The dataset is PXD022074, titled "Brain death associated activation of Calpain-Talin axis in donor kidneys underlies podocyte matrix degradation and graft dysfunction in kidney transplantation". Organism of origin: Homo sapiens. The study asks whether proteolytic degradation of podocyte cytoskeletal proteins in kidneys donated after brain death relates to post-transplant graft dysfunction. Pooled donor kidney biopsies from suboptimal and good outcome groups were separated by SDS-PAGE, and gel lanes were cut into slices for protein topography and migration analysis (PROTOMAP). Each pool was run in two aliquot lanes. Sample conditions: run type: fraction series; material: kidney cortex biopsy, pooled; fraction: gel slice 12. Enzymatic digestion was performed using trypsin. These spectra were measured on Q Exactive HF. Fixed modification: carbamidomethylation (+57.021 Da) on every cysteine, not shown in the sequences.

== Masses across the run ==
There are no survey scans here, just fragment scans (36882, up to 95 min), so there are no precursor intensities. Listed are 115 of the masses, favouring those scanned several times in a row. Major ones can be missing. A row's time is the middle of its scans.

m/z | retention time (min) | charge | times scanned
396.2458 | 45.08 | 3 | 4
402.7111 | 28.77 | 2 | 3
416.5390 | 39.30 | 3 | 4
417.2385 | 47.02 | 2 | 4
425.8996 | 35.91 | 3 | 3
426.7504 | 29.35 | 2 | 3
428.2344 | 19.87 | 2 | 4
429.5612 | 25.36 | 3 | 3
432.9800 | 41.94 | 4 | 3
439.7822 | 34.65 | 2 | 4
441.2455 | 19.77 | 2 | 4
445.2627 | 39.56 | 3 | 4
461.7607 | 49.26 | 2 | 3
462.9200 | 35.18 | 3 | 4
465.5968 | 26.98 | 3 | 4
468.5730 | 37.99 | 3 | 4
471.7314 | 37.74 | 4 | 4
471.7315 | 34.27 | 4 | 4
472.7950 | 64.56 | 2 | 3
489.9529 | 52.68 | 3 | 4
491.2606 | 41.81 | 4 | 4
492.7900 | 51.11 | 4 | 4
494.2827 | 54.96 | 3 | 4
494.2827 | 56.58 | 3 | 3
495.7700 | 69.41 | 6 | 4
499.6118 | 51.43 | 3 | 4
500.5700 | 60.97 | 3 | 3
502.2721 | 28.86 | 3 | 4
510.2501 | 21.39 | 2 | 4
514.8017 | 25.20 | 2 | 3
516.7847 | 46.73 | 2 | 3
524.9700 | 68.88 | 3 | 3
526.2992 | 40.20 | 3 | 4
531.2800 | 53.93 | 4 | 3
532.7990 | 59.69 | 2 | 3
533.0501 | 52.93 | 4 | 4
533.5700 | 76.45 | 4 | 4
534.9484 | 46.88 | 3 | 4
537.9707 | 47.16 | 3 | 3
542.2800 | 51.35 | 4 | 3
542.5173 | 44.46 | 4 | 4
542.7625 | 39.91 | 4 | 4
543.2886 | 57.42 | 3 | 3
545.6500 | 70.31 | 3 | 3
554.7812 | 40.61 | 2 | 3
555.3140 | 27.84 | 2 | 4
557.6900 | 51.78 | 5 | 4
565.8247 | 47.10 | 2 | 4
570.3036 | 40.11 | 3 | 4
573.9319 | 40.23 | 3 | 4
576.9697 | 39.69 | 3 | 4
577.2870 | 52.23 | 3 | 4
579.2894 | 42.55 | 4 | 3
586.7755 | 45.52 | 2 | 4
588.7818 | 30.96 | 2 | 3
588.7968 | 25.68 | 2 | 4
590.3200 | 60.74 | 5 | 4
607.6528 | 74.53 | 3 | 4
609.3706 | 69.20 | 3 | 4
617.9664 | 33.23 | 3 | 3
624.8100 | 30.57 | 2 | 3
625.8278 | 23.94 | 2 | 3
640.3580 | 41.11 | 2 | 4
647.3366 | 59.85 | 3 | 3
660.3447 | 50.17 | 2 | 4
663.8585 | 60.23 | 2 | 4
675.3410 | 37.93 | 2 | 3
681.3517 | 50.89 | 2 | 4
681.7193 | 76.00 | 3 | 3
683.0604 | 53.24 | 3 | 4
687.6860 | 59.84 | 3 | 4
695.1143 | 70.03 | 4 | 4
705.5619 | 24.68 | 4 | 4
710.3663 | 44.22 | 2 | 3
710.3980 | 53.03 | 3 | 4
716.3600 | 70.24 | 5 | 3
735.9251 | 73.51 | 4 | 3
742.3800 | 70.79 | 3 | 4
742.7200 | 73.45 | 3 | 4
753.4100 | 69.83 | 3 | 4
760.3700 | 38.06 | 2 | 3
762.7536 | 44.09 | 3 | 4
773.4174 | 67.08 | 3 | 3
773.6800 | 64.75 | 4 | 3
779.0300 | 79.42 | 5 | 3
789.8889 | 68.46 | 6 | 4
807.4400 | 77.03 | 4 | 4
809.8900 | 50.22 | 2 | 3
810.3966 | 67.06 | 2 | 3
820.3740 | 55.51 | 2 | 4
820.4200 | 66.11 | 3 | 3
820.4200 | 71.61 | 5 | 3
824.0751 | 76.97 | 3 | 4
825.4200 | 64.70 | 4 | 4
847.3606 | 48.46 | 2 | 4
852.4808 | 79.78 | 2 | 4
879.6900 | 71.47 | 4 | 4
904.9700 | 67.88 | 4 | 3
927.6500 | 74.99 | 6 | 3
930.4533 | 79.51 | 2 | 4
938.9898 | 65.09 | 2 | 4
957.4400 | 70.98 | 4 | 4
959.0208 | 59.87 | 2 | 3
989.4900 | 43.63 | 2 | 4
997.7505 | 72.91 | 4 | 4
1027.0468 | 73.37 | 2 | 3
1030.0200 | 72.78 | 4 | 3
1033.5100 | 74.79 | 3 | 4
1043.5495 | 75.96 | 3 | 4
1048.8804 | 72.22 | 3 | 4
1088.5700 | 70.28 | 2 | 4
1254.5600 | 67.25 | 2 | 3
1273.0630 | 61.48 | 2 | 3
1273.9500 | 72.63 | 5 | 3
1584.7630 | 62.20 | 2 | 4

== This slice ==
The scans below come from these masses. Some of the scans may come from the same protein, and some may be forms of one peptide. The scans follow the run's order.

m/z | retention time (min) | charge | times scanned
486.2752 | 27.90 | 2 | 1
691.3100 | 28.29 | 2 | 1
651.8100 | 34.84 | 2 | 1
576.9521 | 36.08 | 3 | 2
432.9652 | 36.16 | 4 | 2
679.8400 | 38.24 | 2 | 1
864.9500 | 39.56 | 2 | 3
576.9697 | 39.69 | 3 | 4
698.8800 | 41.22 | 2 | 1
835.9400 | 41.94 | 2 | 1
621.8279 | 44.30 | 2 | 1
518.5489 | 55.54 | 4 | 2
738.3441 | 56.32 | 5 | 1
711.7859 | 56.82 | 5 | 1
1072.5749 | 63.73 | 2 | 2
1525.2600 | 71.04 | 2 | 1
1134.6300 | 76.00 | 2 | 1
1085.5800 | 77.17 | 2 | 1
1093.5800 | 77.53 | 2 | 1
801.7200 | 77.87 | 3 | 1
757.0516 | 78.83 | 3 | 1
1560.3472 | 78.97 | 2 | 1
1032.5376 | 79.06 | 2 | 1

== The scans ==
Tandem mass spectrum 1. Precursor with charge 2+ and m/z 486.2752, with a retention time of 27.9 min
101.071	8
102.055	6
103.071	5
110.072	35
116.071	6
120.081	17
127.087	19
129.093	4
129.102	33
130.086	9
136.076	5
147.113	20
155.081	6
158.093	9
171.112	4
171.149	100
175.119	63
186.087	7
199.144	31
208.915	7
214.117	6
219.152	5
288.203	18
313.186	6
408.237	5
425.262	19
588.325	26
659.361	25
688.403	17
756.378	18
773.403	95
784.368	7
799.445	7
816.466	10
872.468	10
Best match: VVNAYHLR
Confidence: 0.99
Annotated peaks: 175.119 y1, 288.203 y2, 425.262 y3, 588.325 y4, 659.361 y5, 773.403 y6, 872.468 y7, 199.144 b2, 313.186 b3, 158.093 y1-NH3, 408.237 y3-NH3, 756.378 y6-NH3, 171.149 a2, 186.087 int. NA, 214.117 int. VN, 110.072 H immonium, 136.076 Y immonium

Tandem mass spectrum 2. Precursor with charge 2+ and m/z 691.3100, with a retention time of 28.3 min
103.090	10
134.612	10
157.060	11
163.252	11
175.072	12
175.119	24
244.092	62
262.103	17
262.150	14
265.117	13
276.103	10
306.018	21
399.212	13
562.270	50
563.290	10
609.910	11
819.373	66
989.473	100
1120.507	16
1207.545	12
Best match: SSSMGLQEYHSR
Confidence: 0.99
Annotated peaks: 175.119 y1, 262.150 y2, 399.212 y3, 562.270 y4, 819.373 y6, 989.473 y8, 1120.507 y9, 1207.545 y10, 175.072 b2, 262.103 b3, 157.060 b2-H2O, 244.092 b3-H2O, 276.103 int. SMG

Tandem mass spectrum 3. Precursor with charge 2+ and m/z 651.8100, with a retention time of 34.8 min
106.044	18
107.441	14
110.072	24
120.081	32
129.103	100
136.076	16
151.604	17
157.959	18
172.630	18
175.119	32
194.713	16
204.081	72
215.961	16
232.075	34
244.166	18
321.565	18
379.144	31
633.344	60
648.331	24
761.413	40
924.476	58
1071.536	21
Best match: CAFYLKDTER
Confidence: 0.99
Annotated peaks: 175.119 y1, 648.331 y5, 761.413 y6, 924.476 y7, 1071.536 y8, 232.075 b2, 379.144 b3, 204.081 a2, 120.081 F immonium, 136.076 Y immonium

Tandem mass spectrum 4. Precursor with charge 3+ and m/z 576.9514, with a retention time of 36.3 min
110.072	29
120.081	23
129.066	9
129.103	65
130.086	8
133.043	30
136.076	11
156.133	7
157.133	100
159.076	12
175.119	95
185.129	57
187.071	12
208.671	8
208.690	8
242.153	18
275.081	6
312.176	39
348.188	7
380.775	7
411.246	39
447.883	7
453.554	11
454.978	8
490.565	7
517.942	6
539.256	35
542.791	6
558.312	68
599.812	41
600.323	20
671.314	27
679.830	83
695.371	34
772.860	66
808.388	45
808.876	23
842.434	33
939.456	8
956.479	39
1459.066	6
Best match: LAGECGGKNFHFVHR
Confidence: 0.99
Annotated peaks: 175.119 y1, 312.176 y2, 411.246 y3, 558.312 y4, 695.371 y5, 348.188 y5 2+, 842.434 y6, 956.479 y7, 542.791 y8 2+, 599.812 y10 2+, 679.830 y11 2+, 772.860 y13 2+, 808.388 y14 2+, 539.256 y14 3+, 185.129 b2, 242.153 b3, 939.456 y7-NH3, 671.314 y11-NH3 2+, 157.133 a2, 129.066 int. AG, 159.076 int. GE-CO, 187.071 int. GE, 275.081 int. CGG, 110.072 H immonium, 120.081 F immonium, 133.043 C(cam) immonium

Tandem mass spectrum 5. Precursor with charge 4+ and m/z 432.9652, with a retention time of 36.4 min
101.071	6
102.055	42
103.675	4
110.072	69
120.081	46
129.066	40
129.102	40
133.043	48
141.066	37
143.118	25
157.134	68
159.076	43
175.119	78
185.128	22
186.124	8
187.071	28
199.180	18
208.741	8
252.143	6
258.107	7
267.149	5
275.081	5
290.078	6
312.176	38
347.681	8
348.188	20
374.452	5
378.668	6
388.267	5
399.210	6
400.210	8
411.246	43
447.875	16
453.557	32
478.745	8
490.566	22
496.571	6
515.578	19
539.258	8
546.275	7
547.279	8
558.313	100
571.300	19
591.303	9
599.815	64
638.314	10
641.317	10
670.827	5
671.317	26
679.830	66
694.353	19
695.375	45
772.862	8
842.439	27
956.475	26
The same neutral mass as scan 4, in a different charge state and at about the same time. The peaks in common include scan 4's y5, y5 2+, y6, y7, y10 2+, y11 2+, y13 2+ and y14 3+.
Best match: LAGECGGKNFHFVHR
Confidence: 0.99
Annotated peaks: 175.119 y1, 312.176 y2, 411.246 y3, 558.313 y4, 695.375 y5, 348.188 y5 2+, 842.439 y6, 956.475 y7, 478.745 y7 2+, 571.300 y9 2+, 599.815 y10 2+, 400.210 y10 3+, 679.830 y11 2+, 453.557 y11 3+, 496.571 y12 3+, 772.862 y13 2+, 515.578 y13 3+, 539.258 y14 3+, 185.128 b2, 591.303 y10-NH3 2+, 671.317 y11-NH3 2+, 378.668 b8-NH3 2+, 157.134 a2, 101.071 int. AG-CO, 129.066 int. AG, 159.076 int. GE-CO, 186.124 int. GK, 187.071 int. GE, 258.107 int. AGE, 275.081 int. CGG, 290.078 int. EC, 102.055 E immonium, 110.072 H immonium, 120.081 F immonium, 133.043 C(cam) immonium

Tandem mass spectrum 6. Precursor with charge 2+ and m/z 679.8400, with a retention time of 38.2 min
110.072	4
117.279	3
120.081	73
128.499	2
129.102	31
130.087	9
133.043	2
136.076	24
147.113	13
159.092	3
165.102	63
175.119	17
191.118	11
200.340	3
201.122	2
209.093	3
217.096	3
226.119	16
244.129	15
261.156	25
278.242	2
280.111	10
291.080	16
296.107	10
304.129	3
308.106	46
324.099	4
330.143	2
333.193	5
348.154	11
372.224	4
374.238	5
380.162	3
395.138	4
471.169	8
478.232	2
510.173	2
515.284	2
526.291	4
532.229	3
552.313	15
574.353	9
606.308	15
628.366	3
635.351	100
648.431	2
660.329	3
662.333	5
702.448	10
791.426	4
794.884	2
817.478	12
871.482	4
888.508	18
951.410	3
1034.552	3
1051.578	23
Best match: FCYADKSLLNK
Confidence: 0.99
Annotated peaks: 147.113 y1, 261.156 y2, 374.238 y3, 574.353 y5, 702.448 y6, 817.478 y7, 888.508 y8, 1051.578 y9, 526.291 y9 2+, 606.308 y10 2+, 308.106 b2, 471.169 b3, 129.102 y1-H2O, 130.087 y1-NH3, 244.129 y2-NH3, 871.482 y8-NH3, 1034.552 y9-NH3, 280.111 a2, 201.122 int. SL, 296.107 int. CY-CO, 324.099 int. CY, 395.138 int. CYA, 478.232 int. YADK, 120.081 F immonium, 133.043 C(cam) immonium, 136.076 Y immonium

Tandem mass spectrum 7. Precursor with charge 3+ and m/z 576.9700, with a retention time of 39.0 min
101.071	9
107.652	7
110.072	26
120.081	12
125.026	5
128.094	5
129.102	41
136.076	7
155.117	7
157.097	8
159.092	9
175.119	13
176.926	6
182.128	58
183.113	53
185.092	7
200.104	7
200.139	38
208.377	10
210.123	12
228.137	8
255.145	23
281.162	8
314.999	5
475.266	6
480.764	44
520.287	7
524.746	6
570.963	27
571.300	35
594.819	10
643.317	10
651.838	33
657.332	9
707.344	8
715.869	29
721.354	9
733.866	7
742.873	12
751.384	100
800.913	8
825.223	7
Best match: QVAQNLDRFHTFPR
Confidence: 0.99
Annotated peaks: 175.119 y1, 210.123 y3 2+, 520.287 y4, 480.764 y7 2+, 594.819 y9 2+, 651.838 y10 2+, 715.869 y11 2+, 751.384 y12 2+, 800.913 y13 2+, 228.137 b2, 255.145 y2-NH3, 643.317 y10-NH3 2+, 707.344 y11-NH3 2+, 742.873 y12-NH3 2+, 281.162 b3-H2O, 101.071 a1, 200.139 a2, 570.963 prec-H2O 3+, 571.300 prec-NH3 3+, 200.104 int. AQ, 110.072 H immonium, 120.081 F immonium

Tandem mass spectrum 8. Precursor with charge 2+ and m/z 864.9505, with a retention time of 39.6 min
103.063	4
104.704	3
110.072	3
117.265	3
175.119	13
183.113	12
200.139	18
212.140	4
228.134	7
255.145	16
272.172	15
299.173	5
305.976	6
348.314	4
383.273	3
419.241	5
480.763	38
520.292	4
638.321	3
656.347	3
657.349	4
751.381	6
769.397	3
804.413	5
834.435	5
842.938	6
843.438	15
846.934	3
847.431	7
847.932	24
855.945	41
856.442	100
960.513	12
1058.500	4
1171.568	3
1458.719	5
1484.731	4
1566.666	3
The same neutral mass as scan 7, in a different charge state. The peaks in common include that scan's b2, y1, y4, y7 2+ and y12 2+.
Best match: QVAQNLDRFHTFPR
Confidence: 0.99
Annotated peaks: 175.119 y1, 272.172 y2, 419.241 y3, 520.292 y4, 657.349 y5, 804.413 y6, 960.513 y7, 480.763 y7 2+, 751.381 y12 2+, 228.134 b2, 299.173 b3, 769.397 b7, 255.145 y2-NH3, 1058.500 y8-NH3, 1484.731 y12-NH3, 200.139 a2, 855.945 prec-H2O 2+, 856.442 prec-NH3 2+, 110.072 H immonium

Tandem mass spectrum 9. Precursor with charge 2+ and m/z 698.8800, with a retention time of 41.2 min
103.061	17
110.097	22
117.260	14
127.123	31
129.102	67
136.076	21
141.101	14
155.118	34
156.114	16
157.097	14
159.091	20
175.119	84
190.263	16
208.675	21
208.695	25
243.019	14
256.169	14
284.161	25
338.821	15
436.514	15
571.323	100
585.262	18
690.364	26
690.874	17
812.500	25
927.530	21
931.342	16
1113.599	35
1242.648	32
Best match: [Delta:H(2)C(2)]-KEWDLKPIADR
Confidence: 0.90
Annotated peaks: 175.119 y1, 571.323 y5, 812.500 y7, 927.530 y8, 1113.599 y9, 1242.648 y10, 155.118 b1, 284.161 b2, 585.262 b4, 127.123 a1, 256.169 a2, 690.364 prec-NH3 2+, 159.091 W immonium

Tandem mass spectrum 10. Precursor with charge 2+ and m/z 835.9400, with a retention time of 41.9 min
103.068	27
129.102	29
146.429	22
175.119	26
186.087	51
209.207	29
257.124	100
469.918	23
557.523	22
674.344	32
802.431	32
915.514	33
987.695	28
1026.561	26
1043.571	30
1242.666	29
Best match: ANALEEQLKEQELR
Confidence: 0.99
Annotated peaks: 175.119 y1, 674.344 y5, 802.431 y6, 915.514 y7, 1043.571 y8, 186.087 b2, 257.124 b3, 1026.561 y8-NH3

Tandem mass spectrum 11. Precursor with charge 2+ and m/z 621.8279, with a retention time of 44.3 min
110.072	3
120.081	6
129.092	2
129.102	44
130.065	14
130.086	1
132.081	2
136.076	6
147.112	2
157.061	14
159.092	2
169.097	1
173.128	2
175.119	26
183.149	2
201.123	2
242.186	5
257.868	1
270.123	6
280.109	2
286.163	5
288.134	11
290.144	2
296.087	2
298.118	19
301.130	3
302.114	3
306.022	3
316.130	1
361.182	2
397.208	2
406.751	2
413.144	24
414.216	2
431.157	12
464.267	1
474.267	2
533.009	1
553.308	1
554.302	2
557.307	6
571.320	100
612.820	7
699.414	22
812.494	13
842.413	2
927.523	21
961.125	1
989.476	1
Compared with scan 9, this peptide measures about 154.10 Da lighter. Recurring here: scan 9's y1, y5, y7 and y8. Moved by the same mass: that scan's b4 to 431.157 (b3 here).
Best match: EWDLKPIADR
Confidence: 0.99
Annotated peaks: 175.119 y1, 290.144 y2, 361.182 y3, 474.267 y4, 571.320 y5, 286.163 y5 2+, 699.414 y6, 812.494 y7, 406.751 y7 2+, 927.523 y8, 464.267 y8 2+, 557.307 y9 2+, 316.130 b2, 431.157 b3, 553.308 y5-H2O, 298.118 b2-H2O, 413.144 b3-H2O, 288.134 a2, 612.820 prec-H2O 2+, 242.186 int. LK, 302.114 int. WD, 397.208 int. PIAD, 159.092 W immonium

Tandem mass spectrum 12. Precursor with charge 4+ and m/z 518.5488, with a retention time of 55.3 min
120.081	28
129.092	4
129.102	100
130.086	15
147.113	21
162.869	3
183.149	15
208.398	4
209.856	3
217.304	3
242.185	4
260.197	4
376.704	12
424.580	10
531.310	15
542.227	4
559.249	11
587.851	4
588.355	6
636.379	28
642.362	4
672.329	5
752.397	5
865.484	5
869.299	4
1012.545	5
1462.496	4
Best match: KEWDLKPIADRAQIFLK
Confidence: 0.90
Annotated peaks: 147.113 y1, 260.197 y2, 531.310 y9 2+, 587.851 y10 2+, 636.379 y11 2+, 424.580 y11 3+, 559.249 b4, 672.329 b5, 642.362 b16 3+, 129.102 y1-H2O, 130.086 y1-NH3, 242.185 y2-H2O, 542.227 b4-NH3, 120.081 F immonium, 588.355 y10 2+ isotope

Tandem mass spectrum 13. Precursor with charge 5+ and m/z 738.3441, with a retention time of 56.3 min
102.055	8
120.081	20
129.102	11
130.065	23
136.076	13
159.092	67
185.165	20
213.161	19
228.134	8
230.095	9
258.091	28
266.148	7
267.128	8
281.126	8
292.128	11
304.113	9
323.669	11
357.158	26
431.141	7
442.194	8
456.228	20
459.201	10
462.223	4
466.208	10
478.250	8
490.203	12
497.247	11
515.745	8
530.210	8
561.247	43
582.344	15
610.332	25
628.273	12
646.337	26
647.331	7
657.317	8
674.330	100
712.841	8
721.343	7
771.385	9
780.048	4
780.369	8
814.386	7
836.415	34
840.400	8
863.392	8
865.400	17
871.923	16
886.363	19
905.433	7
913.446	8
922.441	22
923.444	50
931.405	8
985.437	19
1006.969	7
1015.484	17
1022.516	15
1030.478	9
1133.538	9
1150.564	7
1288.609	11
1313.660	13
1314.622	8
Best match: GRM[Oxidation]EAIPCVVGDEEVWTSDVQYQVSPFNHGHK
Confidence: 0.99
Annotated peaks: 478.250 y4, 836.415 y7, 923.444 y8, 462.223 y8 2+, 1022.516 y9, 1150.564 y10, 1313.660 y11, 657.317 y11 2+, 721.343 y12 2+, 871.923 y15 2+, 922.441 y16 2+, 1015.484 y17 2+, 490.203 b4, 561.247 b5, 281.126 b5 2+, 674.330 b6, 771.385 b7, 931.405 b8, 466.208 b8 2+, 1030.478 b9, 515.745 b9 2+, 129.102 y1-H2O, 905.433 y8-H2O, 1133.538 y10-NH3, 712.841 y12-NH3 2+, 863.392 y15-NH3 2+, 913.446 y16-H2O 2+, 1006.969 y17-NH3 2+, 497.247 b5-CH4SO, 610.332 b6-CH4SO, 646.337 a6, 228.134 int. VQ, 230.095 int. PC-CO, 258.091 int. PC, 292.128 int. QY, 304.113 int. TSD, 357.158 int. PCV, 431.141 int. GDEE, 456.228 int. PCVV, 628.273 int. PCVVGD, 102.055 E immonium, 120.081 F immonium, 136.076 Y immonium, 159.092 W immonium

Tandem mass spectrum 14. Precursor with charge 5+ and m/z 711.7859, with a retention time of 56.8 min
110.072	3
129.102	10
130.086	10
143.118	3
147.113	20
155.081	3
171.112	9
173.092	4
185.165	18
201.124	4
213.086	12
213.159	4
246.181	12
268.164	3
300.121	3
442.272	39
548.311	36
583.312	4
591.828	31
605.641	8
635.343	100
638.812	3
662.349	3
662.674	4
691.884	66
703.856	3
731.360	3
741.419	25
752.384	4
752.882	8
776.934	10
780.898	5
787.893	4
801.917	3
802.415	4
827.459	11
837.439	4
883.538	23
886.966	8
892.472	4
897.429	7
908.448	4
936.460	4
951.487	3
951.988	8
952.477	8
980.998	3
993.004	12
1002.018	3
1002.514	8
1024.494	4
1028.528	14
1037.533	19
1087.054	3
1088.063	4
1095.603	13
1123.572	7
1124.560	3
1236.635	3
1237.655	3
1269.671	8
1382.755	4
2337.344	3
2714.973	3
Best match: IGPSEVENALMKHPAVVETAVISSPDPVRGEVVK
Confidence: 0.99
Annotated peaks: 147.113 y1, 246.181 y2, 883.538 y8, 442.272 y8 2+, 1095.603 y10, 548.311 y10 2+, 591.828 y11 2+, 635.343 y12 2+, 1382.755 y13, 691.884 y13 2+, 741.419 y14 2+, 776.934 y15 2+, 827.459 y16 2+, 171.112 b2, 268.164 b3, 583.312 b6, 897.429 b9, 703.856 b13 2+, 752.384 b14 2+, 787.893 b15 2+, 837.439 b16 2+, 886.966 b17 2+, 951.487 b18 2+, 1002.018 b19 2+, 1037.533 b20 2+, 1087.054 b21 2+, 129.102 y1-H2O, 130.086 y1-NH3, 993.004 b19-H2O 2+, 1028.528 b20-H2O 2+, 143.118 a2, 155.081 int. GP, 173.092 int. TA, 185.165 int. VI-CO, 201.124 int. IS, 213.086 int. PD, 213.159 int. VI, 300.121 int. SPD, 110.072 H immonium

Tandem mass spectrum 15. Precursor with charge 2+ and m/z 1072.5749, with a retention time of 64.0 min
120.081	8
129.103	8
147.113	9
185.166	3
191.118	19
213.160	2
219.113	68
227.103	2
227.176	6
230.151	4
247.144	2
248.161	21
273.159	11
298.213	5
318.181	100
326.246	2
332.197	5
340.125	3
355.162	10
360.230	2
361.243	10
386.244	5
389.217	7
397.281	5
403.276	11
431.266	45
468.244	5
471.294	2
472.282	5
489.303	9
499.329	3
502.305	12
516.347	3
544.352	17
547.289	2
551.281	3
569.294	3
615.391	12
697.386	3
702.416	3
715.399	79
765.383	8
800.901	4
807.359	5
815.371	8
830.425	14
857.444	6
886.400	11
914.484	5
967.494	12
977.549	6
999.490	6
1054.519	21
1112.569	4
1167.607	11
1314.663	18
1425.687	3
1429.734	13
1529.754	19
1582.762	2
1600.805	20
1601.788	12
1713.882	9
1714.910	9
Best match: AFVILASQFLSHDPEQLTK
Confidence: 0.99
Annotated peaks: 147.113 y1, 248.161 y2, 361.243 y3, 489.303 y4, 715.399 y6, 830.425 y7, 967.494 y8, 1054.519 y9, 1167.607 y10, 1314.663 y11, 1529.754 y13, 765.383 y13 2+, 1600.805 y14, 800.901 y14 2+, 1713.882 y15, 857.444 y15 2+, 219.113 b2, 318.181 b3, 431.266 b4, 544.352 b5, 615.391 b6, 702.416 b7, 977.549 b9, 1429.734 b13, 129.103 y1-H2O, 230.151 y2-H2O, 471.294 y4-H2O, 472.282 y4-NH3, 697.386 y6-H2O, 1425.687 y12-NH3, 191.118 a2, 185.166 int. VI-CO, 213.160 int. VI, 227.103 int. PE, 227.176 int. IL, 247.144 int. FV, 298.213 int. ILA, 326.246 int. VIL, 340.125 int. SHD, 355.162 int. PEQ, 360.230 int. FVI, 389.217 int. QFL, 397.281 int. VILA, 468.244 int. PEQL, 569.294 int. PEQLT, 120.081 F immonium

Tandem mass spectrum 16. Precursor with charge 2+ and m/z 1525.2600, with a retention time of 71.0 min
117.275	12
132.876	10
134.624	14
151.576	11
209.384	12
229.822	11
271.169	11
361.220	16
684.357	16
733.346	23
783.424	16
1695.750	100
Best match: VLELDNVKSEIIPMFSNLASDEQDSVR at M+1
Confidence: 0.60
Annotated peaks: 361.220 y3, 733.346 y6, 1695.750 y15, 684.357 b6, 783.424 b7

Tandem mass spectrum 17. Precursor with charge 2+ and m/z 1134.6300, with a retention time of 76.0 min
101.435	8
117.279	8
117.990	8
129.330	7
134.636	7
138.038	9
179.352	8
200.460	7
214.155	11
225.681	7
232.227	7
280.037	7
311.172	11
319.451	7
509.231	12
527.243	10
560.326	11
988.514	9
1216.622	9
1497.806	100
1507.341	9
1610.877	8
Best match: QLSQSLLPAIVELAEDAKWR at M+1
Confidence: 0.90
Annotated peaks: 560.326 y4, 988.514 y8, 1216.622 y10, 1497.806 y13, 1610.877 y14, 311.172 b3-H2O, 527.243 b5-NH3, 214.155 a2

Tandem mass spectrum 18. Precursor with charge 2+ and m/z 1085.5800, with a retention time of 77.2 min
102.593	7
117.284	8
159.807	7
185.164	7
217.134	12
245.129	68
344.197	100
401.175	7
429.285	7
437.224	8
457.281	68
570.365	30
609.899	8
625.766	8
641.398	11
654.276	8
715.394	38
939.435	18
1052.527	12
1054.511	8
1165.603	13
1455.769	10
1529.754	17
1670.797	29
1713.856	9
Best match: [Delta:H(2)C(2)]-AFVILASQFLSHDPEQLTK
Confidence: 0.40
Annotated peaks: 715.394 y6, 1054.511 y9, 1529.754 y13, 1713.856 y15, 245.129 b2, 344.197 b3, 457.281 b4, 570.365 b5, 641.398 b6, 1455.769 b13, 217.134 a2, 429.285 a4

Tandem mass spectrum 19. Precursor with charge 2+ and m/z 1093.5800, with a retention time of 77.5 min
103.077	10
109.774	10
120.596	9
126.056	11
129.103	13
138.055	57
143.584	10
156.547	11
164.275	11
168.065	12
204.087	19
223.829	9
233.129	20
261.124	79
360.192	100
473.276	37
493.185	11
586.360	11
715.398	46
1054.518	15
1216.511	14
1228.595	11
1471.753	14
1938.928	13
Best match: [Acetyl]-AFVILASQFLSHDPEQLTK
Confidence: 0.35
Annotated peaks: 715.398 y6, 1054.518 y9, 261.124 b2, 360.192 b3, 473.276 b4, 586.360 b5, 1471.753 b13, 129.103 y1-H2O, 233.129 a2

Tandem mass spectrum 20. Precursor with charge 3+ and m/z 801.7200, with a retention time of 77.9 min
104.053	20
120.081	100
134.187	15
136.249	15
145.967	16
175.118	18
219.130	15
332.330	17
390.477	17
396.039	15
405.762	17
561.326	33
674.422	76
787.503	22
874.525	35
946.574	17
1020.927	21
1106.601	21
Best match: LGSHTMDFFEMCASLITTLAR at M+2
Confidence: 0.90
Annotated peaks: 175.118 y1, 561.326 y5, 674.422 y6, 787.503 y7, 874.525 y8, 104.053 M immonium, 120.081 F immonium

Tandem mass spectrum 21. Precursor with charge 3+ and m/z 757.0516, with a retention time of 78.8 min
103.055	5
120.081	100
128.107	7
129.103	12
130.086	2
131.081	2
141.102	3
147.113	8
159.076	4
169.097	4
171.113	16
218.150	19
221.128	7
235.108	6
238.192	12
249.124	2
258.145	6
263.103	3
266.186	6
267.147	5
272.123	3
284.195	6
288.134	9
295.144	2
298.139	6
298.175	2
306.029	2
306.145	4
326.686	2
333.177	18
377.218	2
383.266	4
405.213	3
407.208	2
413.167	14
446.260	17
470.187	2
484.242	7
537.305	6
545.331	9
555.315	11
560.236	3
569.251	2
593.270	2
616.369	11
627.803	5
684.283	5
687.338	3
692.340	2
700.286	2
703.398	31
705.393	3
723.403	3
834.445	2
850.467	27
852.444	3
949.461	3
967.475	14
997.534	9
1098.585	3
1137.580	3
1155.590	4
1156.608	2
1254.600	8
Best match: [Acetyl]-IKVGDPAEDFGTFFSAVIDAK
Confidence: 0.85
Annotated peaks: 147.113 y1, 218.150 y2, 333.177 y3, 446.260 y4, 545.331 y5, 616.369 y6, 703.398 y7, 850.467 y8, 997.534 y9, 1098.585 y10, 1155.590 y11, 284.195 b2, 383.266 b3, 555.315 b5, 326.686 b6 2+, 723.403 b7, 852.444 b8, 967.475 b9, 484.242 b9 2+, 129.103 y1-H2O, 130.086 y1-NH3, 1137.580 y11-H2O, 266.186 b2-H2O, 537.305 b5-H2O, 705.393 b7-H2O, 834.445 b8-H2O, 949.461 b9-H2O, 1254.600 b12-H2O, 627.803 b12-H2O 2+, 128.107 a1, 131.081 int. GT-CO, 141.102 int. PA-CO, 159.076 int. GT, 169.097 int. PA, 171.113 int. AV, 221.128 int. TF-CO, 235.108 int. FS, 249.124 int. TF, 258.145 int. SAV, 263.103 int. DF, 267.147 int. FF-CO, 272.123 int. VGD, 288.134 int. FGT-H2O, 295.144 int. FF, 298.139 int. PAE, 306.145 int. FGT, 405.213 int. FSAV, 413.167 int. DPAE, 560.236 int. PAEDF, 120.081 F immonium

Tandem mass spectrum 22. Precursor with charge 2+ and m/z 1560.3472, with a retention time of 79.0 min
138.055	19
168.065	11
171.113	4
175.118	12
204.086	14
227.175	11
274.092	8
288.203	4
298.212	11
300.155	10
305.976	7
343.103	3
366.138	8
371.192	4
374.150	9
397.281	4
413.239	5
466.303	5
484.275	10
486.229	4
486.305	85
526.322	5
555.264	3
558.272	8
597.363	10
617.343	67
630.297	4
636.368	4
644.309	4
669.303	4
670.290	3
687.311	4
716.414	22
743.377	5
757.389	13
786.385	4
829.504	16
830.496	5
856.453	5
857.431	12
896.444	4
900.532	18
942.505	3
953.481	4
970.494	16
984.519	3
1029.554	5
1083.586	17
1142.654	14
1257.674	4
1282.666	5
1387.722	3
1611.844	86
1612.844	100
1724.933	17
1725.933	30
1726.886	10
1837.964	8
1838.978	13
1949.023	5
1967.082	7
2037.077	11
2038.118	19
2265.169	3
Best match: LLAVEACVNIAQLLPQEDLEALVMPTLR
Confidence: 0.99
Annotated peaks: 175.118 y1, 288.203 y2, 486.305 y4, 617.343 y5, 716.414 y6, 829.504 y7, 900.532 y8, 1142.654 y10, 1257.674 y11, 1611.844 y14, 1724.933 y15, 2037.077 y18, 227.175 b2, 298.212 b3, 397.281 b4, 526.322 b5, 597.363 b6, 757.389 b7, 856.453 b8, 970.494 b9, 1083.586 b10, 1282.666 b12, 1949.023 y17-NH3, 953.481 b9-NH3, 942.505 a9, 171.113 int. AV, 300.155 int. AVE, 371.192 int. AVEA, 374.150 int. CVN, 413.239 int. LAVE, 1612.844 y14 isotope, 1725.933 y15 isotope

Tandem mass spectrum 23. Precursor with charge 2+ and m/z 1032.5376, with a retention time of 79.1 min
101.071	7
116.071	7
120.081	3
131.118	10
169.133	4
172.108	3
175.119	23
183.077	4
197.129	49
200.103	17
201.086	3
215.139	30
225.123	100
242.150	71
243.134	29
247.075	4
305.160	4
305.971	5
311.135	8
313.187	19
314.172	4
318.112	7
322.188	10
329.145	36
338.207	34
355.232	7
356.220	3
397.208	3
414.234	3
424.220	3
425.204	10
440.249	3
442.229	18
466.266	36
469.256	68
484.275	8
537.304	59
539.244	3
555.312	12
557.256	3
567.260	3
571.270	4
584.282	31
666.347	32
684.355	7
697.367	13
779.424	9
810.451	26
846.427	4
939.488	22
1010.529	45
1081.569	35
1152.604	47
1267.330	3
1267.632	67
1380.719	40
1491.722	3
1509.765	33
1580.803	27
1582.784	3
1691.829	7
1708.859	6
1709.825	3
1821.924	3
Best match: [Acetyl]-TVIQAEIDAAAELIDFFR
Confidence: 0.50
Annotated peaks: 175.119 y1, 322.188 y2, 469.256 y3, 584.282 y4, 697.367 y5, 810.451 y6, 939.488 y7, 1010.529 y8, 1081.569 y9, 1152.604 y10, 1267.632 y11, 1380.719 y12, 1509.765 y13, 1580.803 y14, 1708.859 y15, 1821.924 y16, 243.134 b2, 356.220 b3, 484.275 b4, 555.312 b5, 684.355 b6, 305.160 y2-NH3, 567.260 y4-NH3, 1691.829 y15-NH3, 225.123 b2-H2O, 338.207 b3-H2O, 466.266 b4-H2O, 537.304 b5-H2O, 666.347 b6-H2O, 779.424 b7-H2O, 116.071 a1, 215.139 a2, 172.108 int. QA-CO, 183.077 int. AE-H2O, 200.103 int. QA, 201.086 int. AE, 242.150 int. IQ, 311.135 int. QAE-H2O, 313.187 int. IQA, 314.172 int. AEI, 329.145 int. QAE, 442.229 int. IQAE, 101.071 Q immonium, 120.081 F immonium

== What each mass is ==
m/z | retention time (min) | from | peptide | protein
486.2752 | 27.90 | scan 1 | VVNAYHLR | PRKAA2
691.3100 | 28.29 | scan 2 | SSSMGLQEYHSR | RAB11FIP3
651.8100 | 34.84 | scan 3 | CAFYLKDTER | RBPJ
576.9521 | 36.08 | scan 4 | LAGECGGKNFHFVHR | ALDH4A1
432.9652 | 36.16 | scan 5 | LAGECGGKNFHFVHR | ALDH4A1
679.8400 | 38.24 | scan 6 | FCYADKSLLNK | ALDH4A1
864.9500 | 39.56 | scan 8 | QVAQNLDRFHTFPR | ALDH4A1
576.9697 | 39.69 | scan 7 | QVAQNLDRFHTFPR | ALDH4A1
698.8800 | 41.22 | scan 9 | [Delta:H(2)C(2)]-KEWDLKPIADR | ALDH4A1
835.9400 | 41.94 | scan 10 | ANALEEQLKEQELR | RAB11FIP3
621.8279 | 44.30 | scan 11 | EWDLKPIADR | ALDH4A1
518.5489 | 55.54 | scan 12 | KEWDLKPIADRAQIFLK | ALDH4A1
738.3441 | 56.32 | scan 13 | GRM[Oxidation]EAIPCVVGDEEVWTSDVQYQVSPFNHGHK | ALDH4A1
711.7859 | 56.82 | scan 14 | IGPSEVENALMKHPAVVETAVISSPDPVRGEVVK | ACSM2B
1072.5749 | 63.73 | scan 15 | AFVILASQFLSHDPEQLTK | ACSM2B
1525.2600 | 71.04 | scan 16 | VLELDNVKSEIIPMFSNLASDEQDSVR at M+1 (uncertain) | PPP2R1A, if the peptide is right
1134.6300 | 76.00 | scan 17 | QLSQSLLPAIVELAEDAKWR at M+1 | PPP2R1A (or a close relative)
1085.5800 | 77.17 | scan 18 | [Delta:H(2)C(2)]-AFVILASQFLSHDPEQLTK (only a guess) | ACSM2B, if the peptide is right
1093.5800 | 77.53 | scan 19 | [Acetyl]-AFVILASQFLSHDPEQLTK (only a guess) | ACSM2B, if the peptide is right
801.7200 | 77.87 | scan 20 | LGSHTMDFFEMCASLITTLAR at M+2 | PRKAA2
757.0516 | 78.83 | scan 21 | [Acetyl]-IKVGDPAEDFGTFFSAVIDAK | ALDH4A1
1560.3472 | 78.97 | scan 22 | LLAVEACVNIAQLLPQEDLEALVMPTLR | PPP2R1A
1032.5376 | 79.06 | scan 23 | [Acetyl]-TVIQAEIDAAAELIDFFR (only a guess) | ALDH4A1, if the peptide is right

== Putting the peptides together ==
- Scans 1 and 20: 2 peptides of 5'-AMP-activated protein kinase catalytic subunit alpha-2 (PRKAA2, P54646). These scans cover residues 432-439 and 532-552 of its 552 residues.
- Scans 2 and 10: 2 peptides of Rab11 family-interacting protein 3 (RAB11FIP3, O75154). These scans cover residues 501-514 and 646-657 of its 756 residues.
- Scans 4, 5, 6, 7, 8, 9, 11, 12, 13 and 21: 8 peptides of Delta-1-pyrroline-5-carboxylate dehydrogenase, mitochondrial (ALDH4A1, P30038). These scans cover residues 59-90, 94-104, 114-130, 297-325 and 375-395 of its 563 residues. Scan 23 may belong here too.
- Scans 14 and 15: 2 peptides of Acyl-coenzyme A synthetase ACSM2B, mitochondrial (ACSM2B, Q68CK6). These scans cover residues 473-525 of its 577 residues. Scans 18 and 19 may belong here too.
- Scans 17 and 22: 2 peptides of Serine/threonine-protein phosphatase 2A 65 kDa regulatory subunit A alpha isoform (PPP2R1A, P30153). These scans cover residues 222-249 and 399-418 of its 589 residues. 1 of the peptides could also come from a close relative. Scan 16 may belong here too.